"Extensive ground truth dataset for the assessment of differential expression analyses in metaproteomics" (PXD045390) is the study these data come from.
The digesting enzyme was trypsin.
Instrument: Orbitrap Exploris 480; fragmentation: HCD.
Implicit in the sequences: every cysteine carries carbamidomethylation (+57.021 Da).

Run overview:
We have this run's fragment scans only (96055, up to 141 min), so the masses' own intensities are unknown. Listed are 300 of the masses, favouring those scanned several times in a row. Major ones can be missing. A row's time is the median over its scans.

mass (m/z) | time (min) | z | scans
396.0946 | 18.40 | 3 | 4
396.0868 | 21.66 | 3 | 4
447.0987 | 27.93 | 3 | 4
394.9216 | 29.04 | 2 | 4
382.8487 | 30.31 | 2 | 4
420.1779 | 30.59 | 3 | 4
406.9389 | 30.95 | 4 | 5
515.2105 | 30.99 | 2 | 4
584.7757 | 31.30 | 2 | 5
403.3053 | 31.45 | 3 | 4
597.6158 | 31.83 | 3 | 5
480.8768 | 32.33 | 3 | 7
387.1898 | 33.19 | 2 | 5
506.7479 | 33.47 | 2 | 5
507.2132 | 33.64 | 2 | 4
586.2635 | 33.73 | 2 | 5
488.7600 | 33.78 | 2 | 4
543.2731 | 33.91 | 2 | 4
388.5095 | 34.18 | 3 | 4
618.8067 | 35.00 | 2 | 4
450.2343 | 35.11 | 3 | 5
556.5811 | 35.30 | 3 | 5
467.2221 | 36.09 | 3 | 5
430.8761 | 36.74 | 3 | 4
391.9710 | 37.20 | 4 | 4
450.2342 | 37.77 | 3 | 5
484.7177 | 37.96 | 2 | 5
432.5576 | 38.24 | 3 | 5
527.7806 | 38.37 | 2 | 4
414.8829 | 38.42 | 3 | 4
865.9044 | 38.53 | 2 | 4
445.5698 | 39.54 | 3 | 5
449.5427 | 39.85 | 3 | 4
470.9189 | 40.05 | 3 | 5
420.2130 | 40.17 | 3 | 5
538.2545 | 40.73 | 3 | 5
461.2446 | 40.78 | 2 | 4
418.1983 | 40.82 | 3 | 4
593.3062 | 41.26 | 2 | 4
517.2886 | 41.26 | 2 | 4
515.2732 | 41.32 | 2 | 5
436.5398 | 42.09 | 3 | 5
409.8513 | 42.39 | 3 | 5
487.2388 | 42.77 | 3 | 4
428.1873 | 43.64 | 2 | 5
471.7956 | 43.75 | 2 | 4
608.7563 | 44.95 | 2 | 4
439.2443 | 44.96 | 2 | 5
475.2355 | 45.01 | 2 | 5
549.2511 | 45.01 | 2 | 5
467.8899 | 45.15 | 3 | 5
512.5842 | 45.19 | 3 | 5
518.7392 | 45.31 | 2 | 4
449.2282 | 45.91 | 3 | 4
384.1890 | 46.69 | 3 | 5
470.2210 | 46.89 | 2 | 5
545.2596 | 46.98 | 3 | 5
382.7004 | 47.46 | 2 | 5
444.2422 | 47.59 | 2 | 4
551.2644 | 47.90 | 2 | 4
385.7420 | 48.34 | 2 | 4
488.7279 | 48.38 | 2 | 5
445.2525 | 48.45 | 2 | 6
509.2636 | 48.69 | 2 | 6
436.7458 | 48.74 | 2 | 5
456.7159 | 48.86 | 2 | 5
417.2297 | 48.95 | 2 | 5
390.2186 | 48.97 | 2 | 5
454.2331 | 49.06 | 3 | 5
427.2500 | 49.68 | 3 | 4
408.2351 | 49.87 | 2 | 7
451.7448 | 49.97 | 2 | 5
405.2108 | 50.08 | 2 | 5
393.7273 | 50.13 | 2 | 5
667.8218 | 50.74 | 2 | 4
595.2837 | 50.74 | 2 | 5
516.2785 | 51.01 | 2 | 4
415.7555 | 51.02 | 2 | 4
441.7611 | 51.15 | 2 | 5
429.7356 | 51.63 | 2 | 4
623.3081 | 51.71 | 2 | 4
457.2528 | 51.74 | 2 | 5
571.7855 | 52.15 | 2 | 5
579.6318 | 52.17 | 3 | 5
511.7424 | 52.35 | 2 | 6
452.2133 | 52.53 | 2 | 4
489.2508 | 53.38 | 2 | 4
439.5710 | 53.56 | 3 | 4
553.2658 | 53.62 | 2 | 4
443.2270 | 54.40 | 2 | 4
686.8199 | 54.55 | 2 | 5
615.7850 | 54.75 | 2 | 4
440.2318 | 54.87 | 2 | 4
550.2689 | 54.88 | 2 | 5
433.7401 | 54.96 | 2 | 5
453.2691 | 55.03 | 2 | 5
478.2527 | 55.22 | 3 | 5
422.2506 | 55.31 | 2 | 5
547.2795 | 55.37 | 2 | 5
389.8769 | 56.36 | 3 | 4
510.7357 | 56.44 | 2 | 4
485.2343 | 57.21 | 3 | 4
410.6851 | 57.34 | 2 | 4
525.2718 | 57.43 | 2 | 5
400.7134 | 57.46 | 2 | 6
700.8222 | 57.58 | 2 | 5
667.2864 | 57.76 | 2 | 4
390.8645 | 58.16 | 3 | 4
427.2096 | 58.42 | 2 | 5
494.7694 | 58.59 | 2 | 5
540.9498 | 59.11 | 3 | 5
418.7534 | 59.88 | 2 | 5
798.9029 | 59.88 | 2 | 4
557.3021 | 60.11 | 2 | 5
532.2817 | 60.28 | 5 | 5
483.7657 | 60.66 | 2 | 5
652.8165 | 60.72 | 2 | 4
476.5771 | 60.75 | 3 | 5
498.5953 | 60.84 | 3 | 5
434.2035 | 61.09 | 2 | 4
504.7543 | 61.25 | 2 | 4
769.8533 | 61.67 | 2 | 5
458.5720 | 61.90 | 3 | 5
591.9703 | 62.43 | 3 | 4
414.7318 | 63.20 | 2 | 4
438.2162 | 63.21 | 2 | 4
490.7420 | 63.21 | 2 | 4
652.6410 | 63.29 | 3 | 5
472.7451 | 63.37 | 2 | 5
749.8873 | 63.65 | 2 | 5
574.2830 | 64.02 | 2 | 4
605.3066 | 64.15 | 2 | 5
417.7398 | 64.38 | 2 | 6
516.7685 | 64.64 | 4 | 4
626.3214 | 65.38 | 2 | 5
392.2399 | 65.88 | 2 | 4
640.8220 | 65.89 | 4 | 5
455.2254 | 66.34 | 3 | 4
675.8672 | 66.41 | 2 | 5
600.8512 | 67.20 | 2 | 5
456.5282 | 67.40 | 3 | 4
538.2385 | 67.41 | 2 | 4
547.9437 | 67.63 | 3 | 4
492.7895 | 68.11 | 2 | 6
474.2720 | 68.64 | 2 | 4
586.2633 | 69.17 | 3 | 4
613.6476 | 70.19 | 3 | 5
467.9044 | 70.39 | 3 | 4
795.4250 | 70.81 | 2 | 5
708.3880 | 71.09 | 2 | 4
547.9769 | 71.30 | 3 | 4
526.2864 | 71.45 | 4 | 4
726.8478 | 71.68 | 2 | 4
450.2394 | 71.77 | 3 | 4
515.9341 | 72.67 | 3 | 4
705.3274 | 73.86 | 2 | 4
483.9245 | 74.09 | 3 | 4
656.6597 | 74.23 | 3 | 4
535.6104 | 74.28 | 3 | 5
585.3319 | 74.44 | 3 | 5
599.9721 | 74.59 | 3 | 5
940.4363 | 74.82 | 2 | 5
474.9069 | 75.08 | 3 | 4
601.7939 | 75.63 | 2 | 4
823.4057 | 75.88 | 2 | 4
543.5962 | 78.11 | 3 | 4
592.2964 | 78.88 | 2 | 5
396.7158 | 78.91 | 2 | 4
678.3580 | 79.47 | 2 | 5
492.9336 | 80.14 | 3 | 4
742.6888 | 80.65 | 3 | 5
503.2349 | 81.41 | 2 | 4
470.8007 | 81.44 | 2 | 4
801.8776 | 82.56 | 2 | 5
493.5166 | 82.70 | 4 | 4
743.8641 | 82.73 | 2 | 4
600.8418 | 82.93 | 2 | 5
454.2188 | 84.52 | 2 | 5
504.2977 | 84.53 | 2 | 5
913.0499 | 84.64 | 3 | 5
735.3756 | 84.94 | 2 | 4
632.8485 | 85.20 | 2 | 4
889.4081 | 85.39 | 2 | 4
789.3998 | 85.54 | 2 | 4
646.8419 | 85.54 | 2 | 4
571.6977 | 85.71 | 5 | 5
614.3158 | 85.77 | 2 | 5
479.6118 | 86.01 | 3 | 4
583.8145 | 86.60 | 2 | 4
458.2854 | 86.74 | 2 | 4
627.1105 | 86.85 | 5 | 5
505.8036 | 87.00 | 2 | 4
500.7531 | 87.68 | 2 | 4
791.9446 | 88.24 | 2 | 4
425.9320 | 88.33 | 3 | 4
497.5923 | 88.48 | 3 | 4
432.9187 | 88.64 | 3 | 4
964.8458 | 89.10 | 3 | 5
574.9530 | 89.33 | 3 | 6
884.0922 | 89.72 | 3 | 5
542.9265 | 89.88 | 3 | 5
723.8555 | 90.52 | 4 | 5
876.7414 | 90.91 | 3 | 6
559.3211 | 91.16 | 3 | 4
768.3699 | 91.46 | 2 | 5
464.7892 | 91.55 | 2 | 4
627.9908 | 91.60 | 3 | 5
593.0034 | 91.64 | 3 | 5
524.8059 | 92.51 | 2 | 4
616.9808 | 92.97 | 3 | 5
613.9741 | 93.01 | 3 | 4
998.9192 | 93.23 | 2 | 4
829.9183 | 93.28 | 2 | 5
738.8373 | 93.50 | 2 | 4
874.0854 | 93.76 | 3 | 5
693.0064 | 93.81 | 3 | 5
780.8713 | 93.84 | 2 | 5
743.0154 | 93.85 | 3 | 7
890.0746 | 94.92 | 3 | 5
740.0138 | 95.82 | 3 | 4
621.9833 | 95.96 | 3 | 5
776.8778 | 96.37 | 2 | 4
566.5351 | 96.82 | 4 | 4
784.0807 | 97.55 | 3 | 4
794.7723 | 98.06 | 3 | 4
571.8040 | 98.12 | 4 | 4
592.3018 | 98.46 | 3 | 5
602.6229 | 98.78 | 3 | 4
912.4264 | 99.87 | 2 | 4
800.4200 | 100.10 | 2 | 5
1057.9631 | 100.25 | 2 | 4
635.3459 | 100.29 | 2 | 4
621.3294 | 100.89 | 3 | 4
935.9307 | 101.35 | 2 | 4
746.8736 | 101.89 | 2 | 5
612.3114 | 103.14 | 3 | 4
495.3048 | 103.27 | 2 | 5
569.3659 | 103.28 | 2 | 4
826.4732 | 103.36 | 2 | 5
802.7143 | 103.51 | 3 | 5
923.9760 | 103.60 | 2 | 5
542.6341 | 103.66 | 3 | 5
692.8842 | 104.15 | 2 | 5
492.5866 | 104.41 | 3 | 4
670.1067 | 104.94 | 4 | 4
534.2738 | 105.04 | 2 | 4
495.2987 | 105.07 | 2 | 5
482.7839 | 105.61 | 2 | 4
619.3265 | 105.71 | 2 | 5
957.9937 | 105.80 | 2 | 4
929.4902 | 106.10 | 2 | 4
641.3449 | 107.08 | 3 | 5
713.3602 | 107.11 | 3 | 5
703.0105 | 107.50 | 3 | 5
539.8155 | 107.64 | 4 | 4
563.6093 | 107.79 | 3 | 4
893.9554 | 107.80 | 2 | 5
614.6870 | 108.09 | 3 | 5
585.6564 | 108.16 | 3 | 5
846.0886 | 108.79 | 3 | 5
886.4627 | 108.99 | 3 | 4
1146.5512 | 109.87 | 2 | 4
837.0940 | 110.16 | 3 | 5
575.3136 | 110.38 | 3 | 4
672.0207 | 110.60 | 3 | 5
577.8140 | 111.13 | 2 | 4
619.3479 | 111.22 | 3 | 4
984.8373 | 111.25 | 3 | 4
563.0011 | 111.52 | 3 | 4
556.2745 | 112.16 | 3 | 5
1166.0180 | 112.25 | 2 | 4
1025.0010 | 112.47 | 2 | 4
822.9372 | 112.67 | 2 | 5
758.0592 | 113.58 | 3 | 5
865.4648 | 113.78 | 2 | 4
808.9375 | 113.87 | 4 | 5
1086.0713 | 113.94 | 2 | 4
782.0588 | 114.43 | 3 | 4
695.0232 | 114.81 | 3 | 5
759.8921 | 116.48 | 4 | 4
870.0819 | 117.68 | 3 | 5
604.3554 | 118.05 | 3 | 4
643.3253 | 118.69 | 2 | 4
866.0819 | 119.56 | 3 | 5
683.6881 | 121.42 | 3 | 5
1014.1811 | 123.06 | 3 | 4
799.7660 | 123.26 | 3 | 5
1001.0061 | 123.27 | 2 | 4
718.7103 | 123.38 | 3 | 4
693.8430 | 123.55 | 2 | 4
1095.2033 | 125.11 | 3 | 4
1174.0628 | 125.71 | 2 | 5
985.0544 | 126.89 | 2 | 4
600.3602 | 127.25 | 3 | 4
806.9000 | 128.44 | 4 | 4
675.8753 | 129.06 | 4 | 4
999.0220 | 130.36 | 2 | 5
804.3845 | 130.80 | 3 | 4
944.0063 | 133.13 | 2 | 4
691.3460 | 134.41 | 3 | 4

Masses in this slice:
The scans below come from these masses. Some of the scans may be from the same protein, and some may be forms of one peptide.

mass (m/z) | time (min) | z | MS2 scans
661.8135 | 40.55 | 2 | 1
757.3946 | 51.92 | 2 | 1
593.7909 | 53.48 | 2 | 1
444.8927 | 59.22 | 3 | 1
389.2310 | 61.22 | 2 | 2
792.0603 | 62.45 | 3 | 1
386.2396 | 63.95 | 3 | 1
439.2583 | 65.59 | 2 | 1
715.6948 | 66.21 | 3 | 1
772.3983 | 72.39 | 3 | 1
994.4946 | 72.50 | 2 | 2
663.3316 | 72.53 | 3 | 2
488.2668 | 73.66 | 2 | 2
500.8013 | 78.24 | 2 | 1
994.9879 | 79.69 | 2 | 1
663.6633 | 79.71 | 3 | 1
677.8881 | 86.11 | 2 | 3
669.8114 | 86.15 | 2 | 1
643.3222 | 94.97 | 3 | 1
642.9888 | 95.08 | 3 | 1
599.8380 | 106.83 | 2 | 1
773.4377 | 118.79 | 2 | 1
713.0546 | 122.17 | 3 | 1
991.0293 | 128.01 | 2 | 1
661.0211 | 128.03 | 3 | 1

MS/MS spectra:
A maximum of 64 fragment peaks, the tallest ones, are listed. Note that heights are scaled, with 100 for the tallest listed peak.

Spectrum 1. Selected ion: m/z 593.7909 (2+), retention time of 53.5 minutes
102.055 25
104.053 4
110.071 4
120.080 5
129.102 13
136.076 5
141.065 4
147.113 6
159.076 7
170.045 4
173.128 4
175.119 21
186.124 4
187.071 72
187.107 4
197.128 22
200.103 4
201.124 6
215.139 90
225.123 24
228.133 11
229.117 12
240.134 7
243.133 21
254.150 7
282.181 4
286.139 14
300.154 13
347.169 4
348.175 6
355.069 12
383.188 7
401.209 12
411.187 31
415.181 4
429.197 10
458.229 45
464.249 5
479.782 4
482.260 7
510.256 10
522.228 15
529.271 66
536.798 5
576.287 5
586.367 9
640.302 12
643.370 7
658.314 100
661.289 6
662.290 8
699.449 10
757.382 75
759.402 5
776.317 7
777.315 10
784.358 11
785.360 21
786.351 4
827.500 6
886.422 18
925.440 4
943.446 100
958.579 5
Fragment matches: none
Putative peptide: none found
Part of the spectrum fits: ELGEVEAGPER (2+), giving 175.119 -> y1, 243.133 -> b2, 300.154 -> b3, 429.197 -> b4, 529.271 -> y5, 658.314 -> y6, 757.382 -> y7, 886.422 -> y8, 943.446 -> y9

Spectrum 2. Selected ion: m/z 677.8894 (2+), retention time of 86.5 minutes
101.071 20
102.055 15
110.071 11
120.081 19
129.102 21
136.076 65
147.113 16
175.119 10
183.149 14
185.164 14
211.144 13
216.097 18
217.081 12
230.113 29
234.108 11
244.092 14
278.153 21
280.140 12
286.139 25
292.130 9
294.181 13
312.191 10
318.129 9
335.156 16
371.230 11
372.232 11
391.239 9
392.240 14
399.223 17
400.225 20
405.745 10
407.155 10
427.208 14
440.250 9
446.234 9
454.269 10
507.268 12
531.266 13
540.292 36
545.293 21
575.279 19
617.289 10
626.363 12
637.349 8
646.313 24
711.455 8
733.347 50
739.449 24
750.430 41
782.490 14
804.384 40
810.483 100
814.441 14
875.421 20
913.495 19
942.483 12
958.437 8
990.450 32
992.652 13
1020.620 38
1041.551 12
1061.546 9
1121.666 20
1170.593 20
Fragment matches: 234.108 -> y2 +QS, 335.156 -> y3 +T, 545.293 -> y5 +PI, 626.363 -> b5, 739.449 -> b6 +I, 810.483 -> b7 +A, 405.745 -> b7++, 454.269 -> b8++ +P, 1020.620 -> b9 +I, 1121.666 -> b10 +T, 216.097 -> y2-H2O, 217.081 -> y2-NH3, 318.129 -> y3-NH3, 711.455 -> a6, 782.490 -> a7, 294.181 -> PIT-H2O internal, 312.191 -> PIT internal, 440.250 -> PITQ internal, 101.071 -> imm(Q), 102.055 -> imm(E)
Putative peptide: RVEIQIAPITQS (prob. 0.99)
Source protein: OmpA family outer membrane protein (RL3267, Q1ME71, Rhizobium johnstonii)
Probably mixed in: AAHFLPLYQDAASAEEAAR (3+), giving 175.119 -> y1, 280.140 -> b3, 427.208 -> b4, 446.234 -> y4, 540.292 -> b5, 575.279 -> y5, 637.349 -> b6, 646.313 -> y6, 733.347 -> y7, 750.430 -> b7, 804.384 -> y8, 875.421 -> y9, 913.495 -> b8, 990.450 -> y10, 1041.551 -> b9

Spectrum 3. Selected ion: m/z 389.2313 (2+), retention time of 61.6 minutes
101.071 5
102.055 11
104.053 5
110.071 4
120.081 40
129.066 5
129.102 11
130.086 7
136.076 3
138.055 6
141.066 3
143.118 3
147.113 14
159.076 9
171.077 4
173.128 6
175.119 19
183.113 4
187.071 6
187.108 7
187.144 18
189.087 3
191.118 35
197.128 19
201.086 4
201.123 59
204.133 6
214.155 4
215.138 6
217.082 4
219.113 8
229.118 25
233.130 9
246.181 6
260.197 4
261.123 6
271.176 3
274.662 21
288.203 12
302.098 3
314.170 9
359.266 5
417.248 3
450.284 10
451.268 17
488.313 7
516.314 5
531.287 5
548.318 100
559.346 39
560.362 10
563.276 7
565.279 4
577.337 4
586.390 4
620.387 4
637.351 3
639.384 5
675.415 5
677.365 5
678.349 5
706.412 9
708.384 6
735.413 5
Fragment matches: 147.113 -> y1 +K, 246.181 -> y2 +V, 359.266 -> y3 +L, 488.313 -> y4 +E, 559.346 -> y5 +A, 706.412 -> y6 +F, 219.113 -> b2 +AF, 129.102 -> y1-H2O, 130.086 -> y1-NH3, 191.118 -> a2, 314.170 -> AEL internal, 102.055 -> imm(E), 120.081 -> imm(F)
Putative peptide: AFAELVK (prob. 0.90)
Source protein: N-acetylmuramoyl-L-alanine amidase (RL1742, Q1MIH3, Rhizobium johnstonii)

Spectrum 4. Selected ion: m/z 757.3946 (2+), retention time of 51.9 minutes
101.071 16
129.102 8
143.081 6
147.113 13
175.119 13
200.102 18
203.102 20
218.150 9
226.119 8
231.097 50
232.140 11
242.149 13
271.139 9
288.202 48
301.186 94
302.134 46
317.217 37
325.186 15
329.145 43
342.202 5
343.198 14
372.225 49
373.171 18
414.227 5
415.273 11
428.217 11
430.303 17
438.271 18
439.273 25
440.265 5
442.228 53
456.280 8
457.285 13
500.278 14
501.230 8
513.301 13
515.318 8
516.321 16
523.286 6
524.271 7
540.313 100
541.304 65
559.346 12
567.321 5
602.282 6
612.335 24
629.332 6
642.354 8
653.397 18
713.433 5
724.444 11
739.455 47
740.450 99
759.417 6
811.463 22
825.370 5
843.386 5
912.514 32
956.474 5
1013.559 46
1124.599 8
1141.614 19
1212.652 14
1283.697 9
Fragment matches: 147.113 -> y1 +K, 372.225 -> y3 +PQ, 540.313 -> y5 +PA, 653.397 -> y6 +I, 724.444 -> y7 +A, 811.463 -> y8 +S, 912.514 -> y9 +T, 1013.559 -> y10 +T, 1141.614 -> y11 +Q, 1212.652 -> y12 +A, 1283.697 -> y13 +A, 642.354 -> y13++, 231.097 -> b2 +TE, 302.134 -> b3 +A, 373.171 -> b4 +A, 501.230 -> b5 +Q, 602.282 -> b6 +T, 129.102 -> y1-H2O, 523.286 -> y5-NH3, 1124.599 -> y11-NH3, 843.386 -> b9-H2O, 956.474 -> b10-H2O, 203.102 -> a2, 271.139 -> AAQ internal, 101.071 -> imm(Q)
Putative peptide: TEAAQTTSAIPAPQK (prob. 0.99)
Source protein: N-acetylmuramoyl-L-alanine amidase (RL1742, Q1MIH3, Rhizobium johnstonii)

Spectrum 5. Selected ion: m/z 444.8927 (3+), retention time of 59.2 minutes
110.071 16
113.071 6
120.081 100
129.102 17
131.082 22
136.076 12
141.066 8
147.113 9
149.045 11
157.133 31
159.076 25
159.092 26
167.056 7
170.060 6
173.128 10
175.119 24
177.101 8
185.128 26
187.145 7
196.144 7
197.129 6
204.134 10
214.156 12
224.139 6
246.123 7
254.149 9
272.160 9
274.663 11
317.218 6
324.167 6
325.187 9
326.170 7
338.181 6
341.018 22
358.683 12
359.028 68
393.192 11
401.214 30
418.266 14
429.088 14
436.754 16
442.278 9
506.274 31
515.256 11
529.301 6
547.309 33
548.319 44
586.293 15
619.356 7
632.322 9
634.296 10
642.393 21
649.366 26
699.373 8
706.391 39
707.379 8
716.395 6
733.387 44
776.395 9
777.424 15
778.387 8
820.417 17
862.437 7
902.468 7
Fragment matches: 175.119 -> y1 +R, 401.214 -> y3 +PE, 515.256 -> y4 +N, 586.293 -> y5 +A, 699.373 -> y6 +I, 862.437 -> y7 +Y, 634.296 -> b5, 324.167 -> SVH internal, 110.071 -> imm(H), 120.081 -> imm(F), 136.076 -> imm(Y)
Putative peptide: FSVHYIANPER (prob. 0.99)
Source protein: N-acetylmuramoyl-L-alanine amidase (RL1742, Q1MIH3, Rhizobium johnstonii)
Probably mixed in: LASIIAM[Oxidation]R (2+), giving 185.128 -> b2, 272.160 -> b3, 393.192 -> y3, 506.274 -> y4, 619.356 -> y5, 706.391 -> y6, 716.395 -> b7, 777.424 -> y7

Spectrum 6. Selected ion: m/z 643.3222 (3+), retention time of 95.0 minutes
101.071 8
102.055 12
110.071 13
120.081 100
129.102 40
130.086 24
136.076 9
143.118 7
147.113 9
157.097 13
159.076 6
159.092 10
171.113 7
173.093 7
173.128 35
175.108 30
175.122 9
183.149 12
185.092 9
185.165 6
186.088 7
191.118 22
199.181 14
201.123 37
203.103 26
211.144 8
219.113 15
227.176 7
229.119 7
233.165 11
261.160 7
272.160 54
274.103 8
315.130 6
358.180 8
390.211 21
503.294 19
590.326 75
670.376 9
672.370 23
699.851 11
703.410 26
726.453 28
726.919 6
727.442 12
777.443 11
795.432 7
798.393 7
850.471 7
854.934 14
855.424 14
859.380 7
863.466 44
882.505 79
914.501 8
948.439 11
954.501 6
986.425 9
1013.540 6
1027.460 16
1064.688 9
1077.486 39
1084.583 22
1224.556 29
Fragment matches: 390.211 -> y3 +SQR, 503.294 -> y4 +L, 590.326 -> y5 +S, 703.410 -> y6 +L, 850.471 -> y7 +F, 798.393 -> y13++, 854.934 -> y14++ +L, 219.113 -> b2 +AF, 948.439 -> b8, 1077.486 -> b9 +E, 1224.556 -> b10 +F, 191.118 -> a2, 101.071 -> imm(Q), 102.055 -> imm(E), 120.081 -> imm(F)
Putative peptide: AFLTREDDEFLSLSQR as its M+1 isotope (prob. 0.99)
Source protein: N-acetylmuramoyl-L-alanine amidase (RL1742, Q1MIH3, Rhizobium johnstonii)

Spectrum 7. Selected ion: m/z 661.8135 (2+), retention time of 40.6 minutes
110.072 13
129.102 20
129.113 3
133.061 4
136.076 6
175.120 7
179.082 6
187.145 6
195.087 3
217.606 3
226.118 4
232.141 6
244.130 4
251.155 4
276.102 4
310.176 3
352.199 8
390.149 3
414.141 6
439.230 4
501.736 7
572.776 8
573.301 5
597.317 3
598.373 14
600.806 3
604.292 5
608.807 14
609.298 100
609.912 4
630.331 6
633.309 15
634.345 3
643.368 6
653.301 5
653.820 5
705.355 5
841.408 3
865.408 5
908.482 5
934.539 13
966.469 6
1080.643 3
Fragment matches: none
Putative peptide: no reliable match

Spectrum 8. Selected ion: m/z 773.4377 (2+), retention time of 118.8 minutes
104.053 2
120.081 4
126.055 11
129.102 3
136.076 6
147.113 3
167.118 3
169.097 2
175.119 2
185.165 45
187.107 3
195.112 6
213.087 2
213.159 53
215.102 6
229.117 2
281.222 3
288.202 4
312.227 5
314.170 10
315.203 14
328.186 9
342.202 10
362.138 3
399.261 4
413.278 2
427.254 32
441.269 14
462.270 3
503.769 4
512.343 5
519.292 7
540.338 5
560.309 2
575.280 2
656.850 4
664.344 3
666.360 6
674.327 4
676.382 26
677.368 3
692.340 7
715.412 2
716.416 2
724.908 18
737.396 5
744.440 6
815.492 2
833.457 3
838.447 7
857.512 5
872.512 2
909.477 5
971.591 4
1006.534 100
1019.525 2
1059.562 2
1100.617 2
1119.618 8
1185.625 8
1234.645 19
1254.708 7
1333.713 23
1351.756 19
Fragment matches: 147.113 -> y1 +K, 315.203 -> y3 +PA, 462.270 -> y4 +F, 519.292 -> y5 +G, 666.360 -> y6 +F, 737.396 -> y7 +A, 838.447 -> y8 +T, 909.477 -> y9 +A, 1006.534 -> y10 +P, 503.769 -> y10++, 1119.618 -> y11 +L, 560.309 -> y11++, 1234.645 -> y12 +D, 1333.713 -> y13 +V, 213.159 -> b2 +IV, 312.227 -> b3 +V, 427.254 -> b4 +D, 540.338 -> b5 +L, 129.102 -> y1-H2O, 185.165 -> a2, 399.261 -> a4, 512.343 -> a5, 169.097 -> PA internal, 187.107 -> VD-CO internal, 215.102 -> VD internal, 229.117 -> DL internal, 314.170 -> VVD internal, 328.186 -> VDL internal, 120.081 -> imm(F)
Putative peptide: IVVDLPATAFGFPAK (prob. 0.99)
Source protein: N-acetylmuramoyl-L-alanine amidase (RL1742, Q1MIH3, Rhizobium johnstonii)

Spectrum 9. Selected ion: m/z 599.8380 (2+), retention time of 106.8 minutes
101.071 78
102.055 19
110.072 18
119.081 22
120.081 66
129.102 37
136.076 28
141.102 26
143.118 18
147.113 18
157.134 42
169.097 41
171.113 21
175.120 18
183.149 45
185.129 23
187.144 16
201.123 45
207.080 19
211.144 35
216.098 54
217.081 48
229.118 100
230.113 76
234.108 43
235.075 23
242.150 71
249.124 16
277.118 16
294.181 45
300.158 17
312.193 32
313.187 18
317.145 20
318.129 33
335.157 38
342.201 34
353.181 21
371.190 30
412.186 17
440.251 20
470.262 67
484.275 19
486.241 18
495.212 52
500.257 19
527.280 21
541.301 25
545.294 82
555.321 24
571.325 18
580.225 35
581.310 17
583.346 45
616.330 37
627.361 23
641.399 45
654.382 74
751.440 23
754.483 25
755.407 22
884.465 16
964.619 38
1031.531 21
Relative to scan 2, this peptide measures about 156.10 Da lighter. The peaks in common include that scan's y2, y3 and y5. Shifted by that mass: scan 2's b5 to 470.262 (b4 here), b6 to 583.346 (b5 here), b7 to 654.382 (b6 here).
Fragment matches: 234.108 -> y2 +QS, 335.157 -> y3 +T, 545.294 -> y5 +PI, 616.330 -> y6 +A, 229.118 -> b2 +VE, 342.201 -> b3 +I, 470.262 -> b4 +Q, 583.346 -> b5 +I, 654.382 -> b6 +A, 751.440 -> b7 +P, 216.098 -> y2-H2O, 217.081 -> y2-NH3, 317.145 -> y3-H2O, 318.129 -> y3-NH3, 527.280 -> y5-H2O, 201.123 -> a2, 294.181 -> PIT-H2O internal, 312.193 -> PIT internal, 313.187 -> QIA internal, 353.181 -> EIQ-H2O internal, 371.190 -> EIQ internal, 440.251 -> PITQ internal, 484.275 -> EIQI internal, 101.071 -> imm(Q), 102.055 -> imm(E)
Putative peptide: VEIQIAPITQS (prob. 0.99)
Source protein: OmpA family outer membrane protein (RL3267, Q1ME71, Rhizobium johnstonii)

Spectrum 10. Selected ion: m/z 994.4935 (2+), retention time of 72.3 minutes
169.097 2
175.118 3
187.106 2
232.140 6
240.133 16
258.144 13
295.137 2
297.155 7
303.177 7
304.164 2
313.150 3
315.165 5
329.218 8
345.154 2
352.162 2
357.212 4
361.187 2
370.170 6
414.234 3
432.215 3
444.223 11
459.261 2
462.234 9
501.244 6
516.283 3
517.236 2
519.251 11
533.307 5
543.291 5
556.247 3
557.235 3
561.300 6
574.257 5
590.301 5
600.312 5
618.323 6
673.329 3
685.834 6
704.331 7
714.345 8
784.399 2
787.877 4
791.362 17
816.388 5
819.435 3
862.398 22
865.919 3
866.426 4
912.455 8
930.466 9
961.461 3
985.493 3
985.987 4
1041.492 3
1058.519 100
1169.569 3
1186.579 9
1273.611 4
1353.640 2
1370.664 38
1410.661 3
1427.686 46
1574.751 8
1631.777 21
Fragment matches: 175.118 -> y1 +R, 232.140 -> y2 +G, 303.177 -> y3 +A, 432.215 -> y4 +E, 519.251 -> y5 +S, 704.331 -> y7 +NA, 791.362 -> y8 +S, 862.398 -> y9 +A, 961.461 -> y10 +V, 1058.519 -> y11 +P, 1186.579 -> y12 +Q, 1273.611 -> y13 +S, 1370.664 -> y14 +P, 685.834 -> y14++, 1427.686 -> y15 +G, 714.345 -> y15++, 1574.751 -> y16 +F, 787.877 -> y16++, 1631.777 -> y17 +G, 816.388 -> y17++, 865.919 -> y18++ +V, 187.106 -> b2 +VS, 258.144 -> b3 +A, 357.212 -> b4 +V, 414.234 -> b5 +G, 561.300 -> b6 +F, 618.323 -> b7 +G, 930.466 -> b10 +PSQ, 501.244 -> y5-H2O, 1041.492 -> y11-NH3, 1353.640 -> y14-NH3, 1410.661 -> y15-NH3, 169.097 -> b2-H2O, 240.133 -> b3-H2O, 543.291 -> b6-H2O, 600.312 -> b7-H2O, 784.399 -> b9-H2O, 912.455 -> b10-H2O, 329.218 -> a4, 533.307 -> a6, 985.493 -> p-H2O++, 985.987 -> p-NH3++, 295.137 -> PSQ-H2O internal, 304.164 -> VGF internal, 313.150 -> PSQ internal, 315.165 -> SAVG internal, 361.187 -> VGFG internal, 370.170 -> GPSQ internal, 866.426 -> y18++ isotope
Putative peptide: VSAVGFGPSQPVASNASEAGR (prob. 0.99)
Source protein: OmpA family outer membrane protein (RL3267, Q1ME71, Rhizobium johnstonii)

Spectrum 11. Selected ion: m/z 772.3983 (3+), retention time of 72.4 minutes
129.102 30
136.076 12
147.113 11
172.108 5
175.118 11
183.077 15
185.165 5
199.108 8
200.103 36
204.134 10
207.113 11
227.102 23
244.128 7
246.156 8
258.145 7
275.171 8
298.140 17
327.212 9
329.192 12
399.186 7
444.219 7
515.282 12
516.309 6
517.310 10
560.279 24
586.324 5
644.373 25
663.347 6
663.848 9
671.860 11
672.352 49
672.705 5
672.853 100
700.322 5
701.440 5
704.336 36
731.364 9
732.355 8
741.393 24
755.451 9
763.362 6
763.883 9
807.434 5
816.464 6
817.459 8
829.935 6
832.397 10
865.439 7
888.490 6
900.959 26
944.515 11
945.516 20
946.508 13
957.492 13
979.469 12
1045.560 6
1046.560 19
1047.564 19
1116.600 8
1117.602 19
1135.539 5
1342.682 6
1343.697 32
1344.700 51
Fragment matches: 147.113 -> y1 +K, 204.134 -> y2 +G, 275.171 -> y3 +A, 516.309 -> y5 +QI, 865.439 -> y16++, 900.959 -> y17++ +A, 957.492 -> y18++ +L, 515.282 -> b5, 258.145 -> b5++, 586.324 -> b6 +A, 129.102 -> y1-H2O
Putative peptide: ASDKLAADLAERENLSDQIAGK (prob. 0.90)
Source protein: N-acetylmuramoyl-L-alanine amidase (RL1742, Q1MIH3, Rhizobium johnstonii)
Probably mixed in: AQPEATGADAISLAAR (2+), giving 175.118 -> y1, 200.103 -> b2, 246.156 -> y2, 517.310 -> y5, 944.515 -> y10, 1045.560 -> y11, 1116.600 -> y12

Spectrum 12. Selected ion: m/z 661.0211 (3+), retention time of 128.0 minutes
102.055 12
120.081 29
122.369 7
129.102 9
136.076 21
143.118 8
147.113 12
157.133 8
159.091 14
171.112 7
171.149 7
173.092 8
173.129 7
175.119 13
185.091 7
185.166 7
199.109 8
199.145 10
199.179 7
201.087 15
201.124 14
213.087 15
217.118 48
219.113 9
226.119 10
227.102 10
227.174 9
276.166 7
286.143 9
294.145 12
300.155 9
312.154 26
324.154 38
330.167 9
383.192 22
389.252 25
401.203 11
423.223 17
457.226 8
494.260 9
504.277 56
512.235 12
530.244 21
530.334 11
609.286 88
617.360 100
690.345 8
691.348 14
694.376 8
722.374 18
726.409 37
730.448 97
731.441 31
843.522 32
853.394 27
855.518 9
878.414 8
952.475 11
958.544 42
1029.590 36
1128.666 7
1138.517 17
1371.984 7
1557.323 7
Fragment matches: 175.119 -> y1 +R, 276.166 -> y2 +T, 389.252 -> y3 +L, 504.277 -> y4 +D, 617.360 -> y5 +L, 730.448 -> y6 +L, 843.522 -> y7 +I, 958.544 -> y8 +D, 1029.590 -> y9 +A, 1128.666 -> y10 +V, 726.409 -> y13++ +PPE, 330.167 -> b3 +ETV, 401.203 -> b4 +A, 530.244 -> b5 +E, 853.394 -> b8 +PPE, 952.475 -> b9 +V, 1138.517 -> b11 +AD, 213.087 -> b2-H2O, 312.154 -> b3-H2O, 383.192 -> b4-H2O, 512.235 -> b5-H2O, 609.286 -> b6-H2O, 102.055 -> a1, 143.118 -> VA-CO internal, 171.112 -> VA internal, 173.092 -> AE-CO internal, 173.129 -> TV-CO internal, 199.109 -> EP-CO internal, 199.179 -> IL-CO internal, 201.087 -> AE internal, 201.124 -> TV internal, 227.102 -> EP internal, 227.174 -> IL internal, 300.155 -> VAE internal, 324.154 -> EPP internal, 423.223 -> PPEV internal, 494.260 -> PPEVA internal
Putative peptide: ETVAEPPEVADILLDLTR (prob. 0.99)
Source protein: N-acetylmuramoyl-L-alanine amidase (RL1742, Q1MIH3, Rhizobium johnstonii)

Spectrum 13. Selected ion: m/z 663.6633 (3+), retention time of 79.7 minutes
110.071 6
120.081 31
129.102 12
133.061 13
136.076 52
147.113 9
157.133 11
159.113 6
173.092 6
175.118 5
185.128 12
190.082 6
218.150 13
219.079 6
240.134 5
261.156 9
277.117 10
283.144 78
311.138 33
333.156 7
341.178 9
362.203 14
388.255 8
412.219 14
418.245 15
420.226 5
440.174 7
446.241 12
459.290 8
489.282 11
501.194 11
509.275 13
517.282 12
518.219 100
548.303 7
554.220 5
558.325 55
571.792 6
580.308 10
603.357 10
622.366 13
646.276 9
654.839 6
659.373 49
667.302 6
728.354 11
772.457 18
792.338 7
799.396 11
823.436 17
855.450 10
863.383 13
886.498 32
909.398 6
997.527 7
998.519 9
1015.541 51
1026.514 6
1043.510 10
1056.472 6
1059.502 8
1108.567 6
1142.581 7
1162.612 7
Relative to scan 10, this peptide measures about 1.00 Da heavier. Recurring here: that scan's y1. Moved by the same mass: that scan's y9 to 863.383, y11 to 1059.502.
Fragment matches: 175.118 -> y1 +R, 792.338 -> y8, 863.383 -> y9 +A, 1059.502 -> y11 +PV, 240.134 -> b3-H2O, 1108.567 -> b12-H2O, 159.113 -> a2, 120.081 -> imm(F)
Putative peptide: VSAVGFGPSQPVASN[Deamidated]ASEAGR (prob. 0.50)
Source protein: OmpA family outer membrane protein (RL3267, Q1ME71, Rhizobium johnstonii), if the peptide is right

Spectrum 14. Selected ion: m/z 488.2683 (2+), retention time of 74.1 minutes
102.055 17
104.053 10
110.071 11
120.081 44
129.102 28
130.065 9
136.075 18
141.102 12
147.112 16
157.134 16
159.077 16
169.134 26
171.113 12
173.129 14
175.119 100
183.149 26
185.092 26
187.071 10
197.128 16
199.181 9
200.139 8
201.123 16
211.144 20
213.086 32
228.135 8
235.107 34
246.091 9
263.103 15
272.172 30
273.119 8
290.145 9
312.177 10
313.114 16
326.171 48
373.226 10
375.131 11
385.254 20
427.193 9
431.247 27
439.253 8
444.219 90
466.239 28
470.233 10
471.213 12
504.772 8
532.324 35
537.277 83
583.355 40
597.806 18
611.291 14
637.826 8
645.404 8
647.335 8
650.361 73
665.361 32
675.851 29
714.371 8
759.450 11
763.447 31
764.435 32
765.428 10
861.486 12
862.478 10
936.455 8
Fragment matches: 175.119 -> y1 +R, 466.239 -> y4 +YGA, 537.277 -> y5 +A, 650.361 -> y6 +L, 763.447 -> y7 +L, 213.086 -> b2 +DP, 326.171 -> b3 +L, 439.253 -> b4 +L, 185.092 -> a2, 136.075 -> imm(Y)
Putative peptide: DPLLAYGAR (prob. 0.99)
Source protein: N-acetylmuramoyl-L-alanine amidase (RL1742, Q1MIH3, Rhizobium johnstonii)

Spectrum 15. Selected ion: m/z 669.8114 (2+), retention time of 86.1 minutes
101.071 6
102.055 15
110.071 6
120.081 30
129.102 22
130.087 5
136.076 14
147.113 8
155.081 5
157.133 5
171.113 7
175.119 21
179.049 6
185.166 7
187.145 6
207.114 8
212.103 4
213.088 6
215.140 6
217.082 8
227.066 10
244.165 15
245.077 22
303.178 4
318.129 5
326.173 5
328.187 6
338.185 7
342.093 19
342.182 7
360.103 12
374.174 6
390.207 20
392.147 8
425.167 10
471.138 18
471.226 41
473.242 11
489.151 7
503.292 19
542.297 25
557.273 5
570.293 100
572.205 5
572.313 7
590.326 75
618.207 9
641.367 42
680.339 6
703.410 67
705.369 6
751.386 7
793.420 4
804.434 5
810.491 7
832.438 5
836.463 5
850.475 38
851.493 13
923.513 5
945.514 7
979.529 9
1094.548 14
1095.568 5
Fragment matches: 175.119 -> y1 +R, 303.178 -> y2 +Q, 390.207 -> y3 +S, 503.292 -> y4 +L, 590.326 -> y5 +S, 703.410 -> y6 +L, 850.475 -> y7 +F, 979.529 -> y8 +E, 1094.548 -> y9 +D, 245.077 -> b2 +ED, 360.103 -> b3 +D, 489.151 -> b4 +E, 572.313 -> y5-H2O, 227.066 -> b2-H2O, 342.093 -> b3-H2O, 471.138 -> b4-H2O, 618.207 -> b5-H2O, 102.055 -> a1, 217.082 -> a2, 392.147 -> DEF internal, 101.071 -> imm(Q), 120.081 -> imm(F)
Putative peptide: EDDEFLSLSQR (prob. 0.99)
Source protein: N-acetylmuramoyl-L-alanine amidase (RL1742, Q1MIH3, Rhizobium johnstonii)

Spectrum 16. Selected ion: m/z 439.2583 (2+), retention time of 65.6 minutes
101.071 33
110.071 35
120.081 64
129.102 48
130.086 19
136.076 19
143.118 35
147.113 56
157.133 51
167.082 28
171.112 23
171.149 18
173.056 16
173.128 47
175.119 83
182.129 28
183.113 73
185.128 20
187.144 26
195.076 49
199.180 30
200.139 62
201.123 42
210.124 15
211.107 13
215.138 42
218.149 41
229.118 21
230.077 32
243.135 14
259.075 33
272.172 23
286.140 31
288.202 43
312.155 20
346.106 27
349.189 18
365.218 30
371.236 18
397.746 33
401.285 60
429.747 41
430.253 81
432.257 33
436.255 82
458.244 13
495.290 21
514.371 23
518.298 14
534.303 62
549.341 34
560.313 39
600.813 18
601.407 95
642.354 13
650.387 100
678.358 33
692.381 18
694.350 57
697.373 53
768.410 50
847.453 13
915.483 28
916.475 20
Fragment matches: 147.113 -> y1 +K, 218.149 -> y2 +A, 365.218 -> y3 +F, 436.255 -> y4 +A, 549.341 -> y5 +L, 650.387 -> y6 +T, 129.102 -> y1-H2O, 130.086 -> y1-NH3, 201.123 -> y2-NH3, 210.124 -> b2-H2O, 211.107 -> b2-NH3, 312.155 -> b3-NH3, 495.290 -> b5-H2O, 642.354 -> b6-H2O, 101.071 -> a1, 200.139 -> a2, 430.253 -> p-H2O++, 120.081 -> imm(F)
Putative peptide: QVTLAFAK (prob. 0.99)
Source protein: N-acetylmuramoyl-L-alanine amidase (RL1742, Q1MIH3, Rhizobium johnstonii)
Probably mixed in: IGDIFAHQGISR (3+), giving 171.112 -> b2, 175.119 -> y1, 286.140 -> b3, 432.257 -> y4, 560.313 -> y5, 697.373 -> y6, 768.410 -> y7, 915.483 -> y8

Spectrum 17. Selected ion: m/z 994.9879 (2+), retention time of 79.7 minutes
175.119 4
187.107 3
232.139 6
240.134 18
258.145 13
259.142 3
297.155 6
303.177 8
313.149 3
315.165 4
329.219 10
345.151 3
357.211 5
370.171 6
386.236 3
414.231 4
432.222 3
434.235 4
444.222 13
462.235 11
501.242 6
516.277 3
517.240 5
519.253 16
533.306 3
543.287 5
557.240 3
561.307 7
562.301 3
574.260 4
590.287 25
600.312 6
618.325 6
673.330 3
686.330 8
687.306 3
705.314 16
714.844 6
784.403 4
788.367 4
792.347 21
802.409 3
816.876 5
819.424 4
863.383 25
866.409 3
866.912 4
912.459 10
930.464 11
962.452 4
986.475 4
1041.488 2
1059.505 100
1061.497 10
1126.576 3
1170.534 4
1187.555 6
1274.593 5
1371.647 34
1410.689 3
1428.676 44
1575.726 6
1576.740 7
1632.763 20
Compared with scan 10, this peptide measures about 0.99 Da heavier. Shared peaks include scan 10's b6, b7, b10, y1, y2, y3, y4 and y5. Shifted by that mass: that scan's y7 to 705.314, y8 to 792.347, y9 to 863.383, y10 to 962.452, y11 to 1059.505.
Fragment matches: 175.119 -> y1 +R, 232.139 -> y2 +G, 303.177 -> y3 +A, 432.222 -> y4 +E, 519.253 -> y5 +S, 590.287 -> y6 +A, 705.314 -> y7 +N[Deamidated], 792.347 -> y8 +S, 863.383 -> y9 +A, 962.452 -> y10 +V, 1059.505 -> y11 +P, 1187.555 -> y12 +Q, 1274.593 -> y13 +S, 1371.647 -> y14 +P, 686.330 -> y14++, 1428.676 -> y15 +G, 714.844 -> y15++, 1575.726 -> y16 +F, 788.367 -> y16++, 1632.763 -> y17 +G, 816.876 -> y17++, 866.409 -> y18++ +V, 187.107 -> b2 +VS, 258.145 -> b3 +A, 357.211 -> b4 +V, 414.231 -> b5 +G, 561.307 -> b6 +F, 618.325 -> b7 +G, 802.409 -> b9 +PS, 930.464 -> b10 +Q, 1126.576 -> b12 +PV, 501.242 -> y5-H2O, 687.306 -> y7-H2O, 1041.488 -> y11-H2O, 1170.534 -> y12-NH3, 240.134 -> b3-H2O, 543.287 -> b6-H2O, 600.312 -> b7-H2O, 784.403 -> b9-H2O, 912.459 -> b10-H2O, 329.219 -> a4, 386.236 -> a5, 533.306 -> a6, 986.475 -> p-NH3++, 313.149 -> PSQ internal, 315.165 -> SAVG internal, 370.171 -> GPSQ internal, 866.912 -> y18++ isotope, 1576.740 -> y16 isotope
Putative peptide: VSAVGFGPSQPVASN[Deamidated]ASEAGR (prob. 0.99)
Source protein: OmpA family outer membrane protein (RL3267, Q1ME71, Rhizobium johnstonii)

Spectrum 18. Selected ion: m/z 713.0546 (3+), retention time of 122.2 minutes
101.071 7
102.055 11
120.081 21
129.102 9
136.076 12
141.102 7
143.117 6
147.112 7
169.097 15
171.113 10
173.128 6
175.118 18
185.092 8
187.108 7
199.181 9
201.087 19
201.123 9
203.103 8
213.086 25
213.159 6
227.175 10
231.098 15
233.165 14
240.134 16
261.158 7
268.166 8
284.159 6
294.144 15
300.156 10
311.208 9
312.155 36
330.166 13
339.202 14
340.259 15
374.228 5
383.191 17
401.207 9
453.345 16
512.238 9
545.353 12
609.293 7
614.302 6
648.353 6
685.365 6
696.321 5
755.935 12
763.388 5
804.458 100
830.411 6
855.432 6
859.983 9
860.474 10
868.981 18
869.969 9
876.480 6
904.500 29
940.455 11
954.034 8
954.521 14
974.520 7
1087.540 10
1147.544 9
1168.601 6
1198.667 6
Against scan 12, the neutral mass is about 156.10 Da heavier. The peaks in common include scan 12's b3, b4 and y1. Shifted by that mass, divided by the ion's charge: scan 12's y3 to 545.353 (y4 here), y13++ to 804.458 (y14++ here).
Fragment matches: 175.118 -> y1 +R, 545.353 -> y4 +LTR, 755.935 -> y13++, 804.458 -> y14++ +P, 868.981 -> y15++ +E, 904.500 -> y16++ +A, 954.034 -> y17++ +V, 231.098 -> b2 +ET, 330.166 -> b3 +V, 401.207 -> b4 +A, 859.983 -> y15-H2O++, 860.474 -> y15-NH3++, 213.086 -> b2-H2O, 312.155 -> b3-H2O, 383.191 -> b4-H2O, 512.238 -> b5-H2O, 609.293 -> b6-H2O, 102.055 -> a1, 203.103 -> a2, 143.117 -> VA-CO internal, 171.113 -> VA internal, 173.128 -> TV-CO internal, 199.181 -> IL-CO internal, 201.087 -> AE internal, 201.123 -> TV internal, 227.175 -> IL internal, 300.156 -> VAE internal, 340.259 -> ILL internal
Putative peptide: ETVAEPPEVADILLDLTRR (prob. 0.90)
Source protein: N-acetylmuramoyl-L-alanine amidase (RL1742, Q1MIH3, Rhizobium johnstonii)

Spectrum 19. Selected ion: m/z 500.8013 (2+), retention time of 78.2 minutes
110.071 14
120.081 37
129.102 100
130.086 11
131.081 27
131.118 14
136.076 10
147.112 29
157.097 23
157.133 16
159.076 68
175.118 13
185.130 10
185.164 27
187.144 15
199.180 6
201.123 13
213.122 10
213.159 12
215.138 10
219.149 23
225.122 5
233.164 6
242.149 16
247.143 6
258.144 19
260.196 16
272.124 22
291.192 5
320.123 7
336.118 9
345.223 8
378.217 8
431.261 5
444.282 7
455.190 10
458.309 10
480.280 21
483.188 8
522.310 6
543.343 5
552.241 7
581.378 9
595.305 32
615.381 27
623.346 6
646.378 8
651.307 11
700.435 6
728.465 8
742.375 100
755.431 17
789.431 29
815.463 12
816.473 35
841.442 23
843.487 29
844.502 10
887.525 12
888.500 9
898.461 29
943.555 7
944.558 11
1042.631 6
Fragment matches: 147.112 -> y1 +K, 646.378 -> y6, 816.473 -> y8 +GL, 887.525 -> y9 +A, 185.130 -> b2 +IA, 242.149 -> b3 +G, 755.431 -> b8, 129.102 -> y1-H2O, 130.086 -> y1-NH3, 258.144 -> y5-H2O++, 157.133 -> a2
Putative peptide: IAGLLTDAVK (prob. 0.80)
Source protein: N-acetylmuramoyl-L-alanine amidase (RL1742, Q1MIH3, Rhizobium johnstonii), if the peptide is right
Probably mixed in: IQTIVKDELIAVR (3+), giving 175.118 -> y1, 345.223 -> y3, 458.309 -> y4, 700.435 -> y6, 815.463 -> y7, 943.555 -> y8, 1042.631 -> y9

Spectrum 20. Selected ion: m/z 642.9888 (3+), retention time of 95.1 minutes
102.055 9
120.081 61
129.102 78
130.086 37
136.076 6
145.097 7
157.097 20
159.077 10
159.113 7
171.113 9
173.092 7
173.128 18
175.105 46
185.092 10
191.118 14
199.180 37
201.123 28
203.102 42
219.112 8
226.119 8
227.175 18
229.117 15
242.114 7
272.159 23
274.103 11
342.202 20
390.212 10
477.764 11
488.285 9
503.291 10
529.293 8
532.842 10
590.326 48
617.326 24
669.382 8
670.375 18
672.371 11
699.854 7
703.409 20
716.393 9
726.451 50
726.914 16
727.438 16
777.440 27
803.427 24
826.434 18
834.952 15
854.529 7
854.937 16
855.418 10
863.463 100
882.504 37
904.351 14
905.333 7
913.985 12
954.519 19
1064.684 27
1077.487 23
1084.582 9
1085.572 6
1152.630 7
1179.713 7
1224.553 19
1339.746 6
Relative to scan 15, this peptide measures about 588.34 Da heavier. Shared peaks include scan 15's y3, y4, y5 and y6. Shifted by that mass: scan 15's b4 to 1077.487 (b9 here).
Fragment matches: 390.212 -> y3 +SQR, 503.291 -> y4 +L, 590.326 -> y5 +S, 703.409 -> y6 +L, 854.937 -> y14++, 219.112 -> b2 +AF, 1077.487 -> b9, 1224.553 -> b10 +F, 191.118 -> a2, 102.055 -> imm(E), 120.081 -> imm(F)
Putative peptide: AFLTREDDEFLSLSQR (prob. 0.90)
Source protein: N-acetylmuramoyl-L-alanine amidase (RL1742, Q1MIH3, Rhizobium johnstonii)

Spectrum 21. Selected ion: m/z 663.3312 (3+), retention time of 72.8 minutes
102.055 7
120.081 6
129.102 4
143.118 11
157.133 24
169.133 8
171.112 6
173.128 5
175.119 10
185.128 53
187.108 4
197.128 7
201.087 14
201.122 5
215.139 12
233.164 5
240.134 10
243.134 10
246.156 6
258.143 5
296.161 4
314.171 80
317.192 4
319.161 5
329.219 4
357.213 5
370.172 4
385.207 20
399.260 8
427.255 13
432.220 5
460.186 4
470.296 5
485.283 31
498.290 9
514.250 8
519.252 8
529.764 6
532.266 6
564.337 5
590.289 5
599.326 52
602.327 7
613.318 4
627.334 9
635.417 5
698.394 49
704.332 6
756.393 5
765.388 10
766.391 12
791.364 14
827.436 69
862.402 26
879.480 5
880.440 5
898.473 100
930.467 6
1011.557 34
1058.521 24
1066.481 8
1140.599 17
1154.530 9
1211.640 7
The same neutral mass as scan 10, in a different charge state and at about the same time. The peaks in common include that scan's b10, y1, y4, y5, y7, y8, y9 and y11.
Fragment matches: 175.119 -> y1 +R, 432.220 -> y4 +EAG, 519.252 -> y5 +S, 590.289 -> y6 +A, 704.332 -> y7 +N, 791.364 -> y8 +S, 862.402 -> y9 +A, 1058.521 -> y11 +PV, 529.764 -> y11++, 187.108 -> b2 +VS, 258.143 -> b3 +A, 357.213 -> b4 +V, 930.467 -> b10, 240.134 -> b3-H2O, 329.219 -> a4, 102.055 -> imm(E), 120.081 -> imm(F)
Putative peptide: VSAVGFGPSQPVASNASEAGR (prob. 0.99)
Source protein: OmpA family outer membrane protein (RL3267, Q1ME71, Rhizobium johnstonii)
Probably mixed in: IAELAEVNPAAAR (2+), giving 185.128 -> b2, 246.156 -> y2, 314.171 -> b3, 317.192 -> y3, 427.255 -> b4, 485.283 -> y5, 498.290 -> b5, 599.326 -> y6, 627.334 -> b6, 698.394 -> y7, 827.436 -> y8, 898.473 -> y9, 1011.557 -> y10, 1140.599 -> y11, 1211.640 -> y12

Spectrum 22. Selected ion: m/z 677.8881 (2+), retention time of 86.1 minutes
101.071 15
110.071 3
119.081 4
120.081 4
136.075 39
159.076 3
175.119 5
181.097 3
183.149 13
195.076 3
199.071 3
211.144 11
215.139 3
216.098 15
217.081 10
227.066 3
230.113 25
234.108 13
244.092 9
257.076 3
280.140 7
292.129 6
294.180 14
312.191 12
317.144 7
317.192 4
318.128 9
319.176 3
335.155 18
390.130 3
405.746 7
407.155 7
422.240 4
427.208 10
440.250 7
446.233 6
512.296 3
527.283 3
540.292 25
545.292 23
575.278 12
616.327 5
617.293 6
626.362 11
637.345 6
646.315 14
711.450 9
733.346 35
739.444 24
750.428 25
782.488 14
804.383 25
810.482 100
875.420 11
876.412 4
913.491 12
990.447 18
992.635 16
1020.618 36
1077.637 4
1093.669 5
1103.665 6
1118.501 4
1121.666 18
The same precursor as scan 2 and at about the same time. Recurring here: that scan's b6, b7, b7++, b9, b10, y2, y3 and y5.
Fragment matches: 234.108 -> y2 +QS, 335.155 -> y3 +T, 545.292 -> y5 +PI, 616.327 -> y6 +A, 626.362 -> b5, 739.444 -> b6 +I, 810.482 -> b7 +A, 405.746 -> b7++, 1020.618 -> b9 +PI, 1121.666 -> b10 +T, 216.098 -> y2-H2O, 217.081 -> y2-NH3, 317.144 -> y3-H2O, 318.128 -> y3-NH3, 527.283 -> y5-H2O, 1103.665 -> b10-H2O, 711.450 -> a6, 782.488 -> a7, 1093.669 -> a10, 294.180 -> PIT-H2O internal, 312.191 -> PIT internal, 440.250 -> PITQ internal, 101.071 -> imm(Q)
Putative peptide: RVEIQIAPITQS (prob. 0.90)
Source protein: OmpA family outer membrane protein (RL3267, Q1ME71, Rhizobium johnstonii)
Probably mixed in: AAHFLPLYQDAASAEEAAR (3+), giving 175.119 -> y1, 280.140 -> b3, 317.192 -> y3, 427.208 -> b4, 446.233 -> y4, 540.292 -> b5, 575.278 -> y5, 637.345 -> b6, 646.315 -> y6, 733.346 -> y7, 750.428 -> b7, 804.383 -> y8, 875.420 -> y9, 913.491 -> b8, 990.447 -> y10, 1118.501 -> y11

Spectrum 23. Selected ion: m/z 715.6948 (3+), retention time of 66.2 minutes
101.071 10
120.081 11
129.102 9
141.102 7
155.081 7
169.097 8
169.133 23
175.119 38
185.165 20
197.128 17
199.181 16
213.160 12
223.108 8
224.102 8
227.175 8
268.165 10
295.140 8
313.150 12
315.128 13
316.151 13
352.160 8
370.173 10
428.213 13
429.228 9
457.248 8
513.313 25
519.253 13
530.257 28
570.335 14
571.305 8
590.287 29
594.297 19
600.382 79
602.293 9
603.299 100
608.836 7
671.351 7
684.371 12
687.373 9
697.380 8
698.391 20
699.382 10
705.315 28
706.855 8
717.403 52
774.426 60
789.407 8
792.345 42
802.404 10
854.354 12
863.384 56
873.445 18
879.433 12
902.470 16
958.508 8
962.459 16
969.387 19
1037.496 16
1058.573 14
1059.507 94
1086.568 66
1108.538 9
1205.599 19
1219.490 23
Compared with scan 17, the neutral mass is about 156.10 Da heavier. Shared peaks include that scan's y1, y5, y6, y7, y8, y9, y10 and y11. Moved by the same mass: that scan's b4 to 513.313 (b5 here), b5 to 570.335 (b6 here), b6 to 717.403 (b7 here), b7 to 774.426 (b8 here), b9 to 958.508 (b10 here).
Fragment matches: 175.119 -> y1 +R, 519.253 -> y5, 590.287 -> y6 +A, 705.315 -> y7 +N[Deamidated], 792.345 -> y8 +S, 863.384 -> y9 +A, 962.459 -> y10 +V, 1059.507 -> y11 +P, 530.257 -> y11++, 513.313 -> b5, 570.335 -> b6 +G, 717.403 -> b7 +F, 774.426 -> b8 +G, 958.508 -> b10 +PS, 1086.568 -> b11 +Q, 120.081 -> b2-NH3++, 1058.573 -> a11, 155.081 -> GP internal, 169.133 -> PV-CO internal, 197.128 -> PV internal, 268.165 -> PVA internal, 295.140 -> PSQ-H2O internal, 313.150 -> PSQ internal, 370.173 -> GPSQ internal, 101.071 -> imm(Q)
Putative peptide: RVSAVGFGPSQPVASN[Deamidated]ASEAGR (prob. 0.99)
Source protein: OmpA family outer membrane protein (RL3267, Q1ME71, Rhizobium johnstonii)

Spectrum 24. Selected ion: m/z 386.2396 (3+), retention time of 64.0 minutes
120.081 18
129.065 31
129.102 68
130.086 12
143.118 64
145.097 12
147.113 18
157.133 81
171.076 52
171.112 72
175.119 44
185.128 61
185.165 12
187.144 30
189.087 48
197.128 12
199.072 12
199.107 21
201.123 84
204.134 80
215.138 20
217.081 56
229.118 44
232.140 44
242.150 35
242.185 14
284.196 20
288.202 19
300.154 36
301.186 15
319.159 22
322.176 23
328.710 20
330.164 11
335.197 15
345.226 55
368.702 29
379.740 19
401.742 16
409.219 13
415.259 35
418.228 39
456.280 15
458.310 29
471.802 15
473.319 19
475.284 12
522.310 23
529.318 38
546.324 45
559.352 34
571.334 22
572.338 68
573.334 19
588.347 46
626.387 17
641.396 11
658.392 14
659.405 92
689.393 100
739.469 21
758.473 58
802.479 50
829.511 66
Fragment matches: 175.119 -> y1 +R, 473.319 -> y4 +AVK, 588.347 -> y5 +D, 689.393 -> y6 +T, 802.479 -> y7 +L, 401.742 -> y7++, 522.310 -> y10++ +AGL, 185.128 -> b2 +IA, 242.150 -> b3 +G, 157.133 -> a2, 284.196 -> GLL internal
Putative peptide: IAGLLTDAVKR (prob. 0.99)
Source protein: N-acetylmuramoyl-L-alanine amidase (RL1742, Q1MIH3, Rhizobium johnstonii)
Probably mixed in: TDLAVLKVDGK (3+), giving 147.113 -> y1, 204.134 -> y2, 217.081 -> b2, 319.159 -> y3, 330.164 -> b3, 418.228 -> y4, 546.324 -> y5, 659.405 -> y6, 758.473 -> y7, 829.511 -> y8

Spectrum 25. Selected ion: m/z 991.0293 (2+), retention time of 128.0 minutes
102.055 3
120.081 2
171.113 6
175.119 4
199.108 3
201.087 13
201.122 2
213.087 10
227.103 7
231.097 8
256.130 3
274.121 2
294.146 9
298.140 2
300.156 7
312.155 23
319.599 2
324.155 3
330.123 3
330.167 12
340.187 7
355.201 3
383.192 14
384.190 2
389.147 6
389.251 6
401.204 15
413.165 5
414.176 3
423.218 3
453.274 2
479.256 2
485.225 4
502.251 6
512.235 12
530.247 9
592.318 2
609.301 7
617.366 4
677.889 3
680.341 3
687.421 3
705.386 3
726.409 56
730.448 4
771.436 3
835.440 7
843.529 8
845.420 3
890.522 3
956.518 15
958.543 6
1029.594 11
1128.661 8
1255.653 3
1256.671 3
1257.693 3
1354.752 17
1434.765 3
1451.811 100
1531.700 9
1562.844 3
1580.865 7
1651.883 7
The same neutral mass as scan 12, at another charge and at about the same time. The peaks in common include that scan's y1, y3, y5, y6, y7, y9, y10 and y13++.
Fragment matches: 175.119 -> y1 +R, 389.251 -> y3 +LT, 617.366 -> y5 +LD, 730.448 -> y6 +L, 843.529 -> y7 +I, 1029.594 -> y9 +AD, 1128.661 -> y10 +V, 1257.693 -> y11 +E, 1354.752 -> y12 +P, 677.889 -> y12++, 1451.811 -> y13 +P, 726.409 -> y13++, 1580.865 -> y14 +E, 1651.883 -> y15 +A, 231.097 -> b2 +ET, 330.167 -> b3 +V, 401.204 -> b4 +A, 530.247 -> b5 +E, 1562.844 -> y14-H2O, 213.087 -> b2-H2O, 312.155 -> b3-H2O, 383.192 -> b4-H2O, 512.235 -> b5-H2O, 102.055 -> a1, 502.251 -> a5, 171.113 -> VA internal, 199.108 -> EP-CO internal, 201.087 -> AE internal, 201.122 -> TV internal, 227.103 -> EP internal, 298.140 -> AEP internal, 300.156 -> VAE internal, 324.155 -> EPP internal
Putative peptide: ETVAEPPEVADILLDLTR (prob. 0.99)
Source protein: N-acetylmuramoyl-L-alanine amidase (RL1742, Q1MIH3, Rhizobium johnstonii)

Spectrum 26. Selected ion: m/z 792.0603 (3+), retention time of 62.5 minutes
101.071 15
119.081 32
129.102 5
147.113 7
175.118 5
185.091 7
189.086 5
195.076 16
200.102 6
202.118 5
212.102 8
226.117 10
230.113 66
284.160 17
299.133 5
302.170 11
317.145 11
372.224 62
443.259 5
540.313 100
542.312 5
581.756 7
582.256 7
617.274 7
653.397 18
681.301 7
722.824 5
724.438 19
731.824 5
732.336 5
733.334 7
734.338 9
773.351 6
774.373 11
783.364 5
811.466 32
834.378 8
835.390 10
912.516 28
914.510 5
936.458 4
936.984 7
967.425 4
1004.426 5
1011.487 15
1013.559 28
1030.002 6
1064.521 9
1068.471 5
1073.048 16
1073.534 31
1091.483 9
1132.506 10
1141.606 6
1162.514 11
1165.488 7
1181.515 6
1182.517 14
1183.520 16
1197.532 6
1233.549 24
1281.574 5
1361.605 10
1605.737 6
Compared with scan 4, the neutral mass is about 860.38 Da heavier. Recurring here: that scan's y3, y5, y6, y7, y8, y9, y10 and y11. Moved by the same mass: scan 4's b2 to 1091.483 (b9 here), b3 to 1162.514 (b10 here), b4 to 1233.549 (b11 here), b5 to 1361.605 (b12 here).
Fragment matches: 147.113 -> y1 +K, 372.224 -> y3 +PQ, 443.259 -> y4 +A, 540.313 -> y5 +P, 653.397 -> y6 +I, 724.438 -> y7 +A, 811.466 -> y8 +S, 912.516 -> y9 +T, 1013.559 -> y10 +T, 1141.606 -> y11 +Q, 936.458 -> y18++, 1073.048 -> y20++ +SW, 230.113 -> b2 +TQ, 317.145 -> b3 +S, 1091.483 -> b9, 1162.514 -> b10 +A, 581.756 -> b10++, 1233.549 -> b11 +A, 617.274 -> b11++, 1361.605 -> b12 +Q, 681.301 -> b12++, 731.824 -> b13++ +T, 129.102 -> y1-H2O, 1064.521 -> y20-NH3++, 212.102 -> b2-H2O, 299.133 -> b3-H2O, 722.824 -> b13-H2O++, 773.351 -> b14-H2O++, 202.118 -> a2, 189.086 -> TS internal, 200.102 -> AQ internal, 226.117 -> PQ internal, 101.071 -> imm(Q), 582.256 -> b10++ isotope
Putative peptide: TQSWSDRTEAAQTTSAIPAPQK (prob. 0.99)
Source protein: N-acetylmuramoyl-L-alanine amidase (RL1742, Q1MIH3, Rhizobium johnstonii)

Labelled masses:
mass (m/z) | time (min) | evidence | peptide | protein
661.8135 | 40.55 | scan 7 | not assigned | -
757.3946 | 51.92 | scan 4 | TEAAQTTSAIPAPQK | N-acetylmuramoyl-L-alanine amidase (Q1MIH3)
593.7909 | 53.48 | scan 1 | not assigned | -
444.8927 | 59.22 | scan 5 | FSVHYIANPER | N-acetylmuramoyl-L-alanine amidase (Q1MIH3)
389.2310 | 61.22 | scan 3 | AFAELVK | N-acetylmuramoyl-L-alanine amidase (Q1MIH3)
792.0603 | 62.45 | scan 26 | TQSWSDRTEAAQTTSAIPAPQK | N-acetylmuramoyl-L-alanine amidase (Q1MIH3)
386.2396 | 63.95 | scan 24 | IAGLLTDAVKR | N-acetylmuramoyl-L-alanine amidase (Q1MIH3)
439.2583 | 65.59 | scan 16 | QVTLAFAK | N-acetylmuramoyl-L-alanine amidase (Q1MIH3)
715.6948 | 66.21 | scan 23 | RVSAVGFGPSQPVASN[Deamidated]ASEAGR | OmpA family outer membrane protein (Q1ME71)
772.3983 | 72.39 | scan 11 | ASDKLAADLAERENLSDQIAGK | N-acetylmuramoyl-L-alanine amidase (Q1MIH3)
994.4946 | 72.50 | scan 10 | VSAVGFGPSQPVASNASEAGR | OmpA family outer membrane protein (Q1ME71)
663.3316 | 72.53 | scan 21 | VSAVGFGPSQPVASNASEAGR | OmpA family outer membrane protein (Q1ME71)
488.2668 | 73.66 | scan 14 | DPLLAYGAR | N-acetylmuramoyl-L-alanine amidase (Q1MIH3)
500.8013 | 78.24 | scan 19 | IAGLLTDAVK (uncertain) | N-acetylmuramoyl-L-alanine amidase (Q1MIH3), if the peptide is right
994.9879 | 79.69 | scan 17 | VSAVGFGPSQPVASN[Deamidated]ASEAGR | OmpA family outer membrane protein (Q1ME71)
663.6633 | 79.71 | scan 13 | VSAVGFGPSQPVASN[Deamidated]ASEAGR (uncertain) | OmpA family outer membrane protein (Q1ME71), if the peptide is right
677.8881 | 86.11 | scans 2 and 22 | RVEIQIAPITQS | OmpA family outer membrane protein (Q1ME71)
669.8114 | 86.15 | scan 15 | EDDEFLSLSQR | N-acetylmuramoyl-L-alanine amidase (Q1MIH3)
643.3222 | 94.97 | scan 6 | AFLTREDDEFLSLSQR as its M+1 isotope | N-acetylmuramoyl-L-alanine amidase (Q1MIH3)
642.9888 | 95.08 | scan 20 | AFLTREDDEFLSLSQR | N-acetylmuramoyl-L-alanine amidase (Q1MIH3)
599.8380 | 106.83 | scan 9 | VEIQIAPITQS | OmpA family outer membrane protein (Q1ME71)
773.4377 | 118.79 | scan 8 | IVVDLPATAFGFPAK | N-acetylmuramoyl-L-alanine amidase (Q1MIH3)
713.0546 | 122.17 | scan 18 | ETVAEPPEVADILLDLTRR | N-acetylmuramoyl-L-alanine amidase (Q1MIH3)
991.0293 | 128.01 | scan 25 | ETVAEPPEVADILLDLTR | N-acetylmuramoyl-L-alanine amidase (Q1MIH3)
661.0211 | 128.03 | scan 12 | ETVAEPPEVADILLDLTR | N-acetylmuramoyl-L-alanine amidase (Q1MIH3)

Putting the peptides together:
- Scans 2, 9, 10, 17, 21, 22 and 23: 4 peptides of OmpA family outer membrane protein (RL3267, Q1ME71, Rhizobium johnstonii). These scans cover residues 184-205 and 210-221 of its 221 residues. Scan 13 may belong here too.
- Scans 3, 4, 5, 6, 8, 11, 12, 14, 15, 16, 18, 20, 24, 25 and 26: 13 peptides of N-acetylmuramoyl-L-alanine amidase (RL1742, Q1MIH3, Rhizobium johnstonii). These scans cover residues 43-51, 71-96, 156-184, 216-223, 237-252, 289-329 and 398-408 of its 418 residues. Scan 19 may belong here too.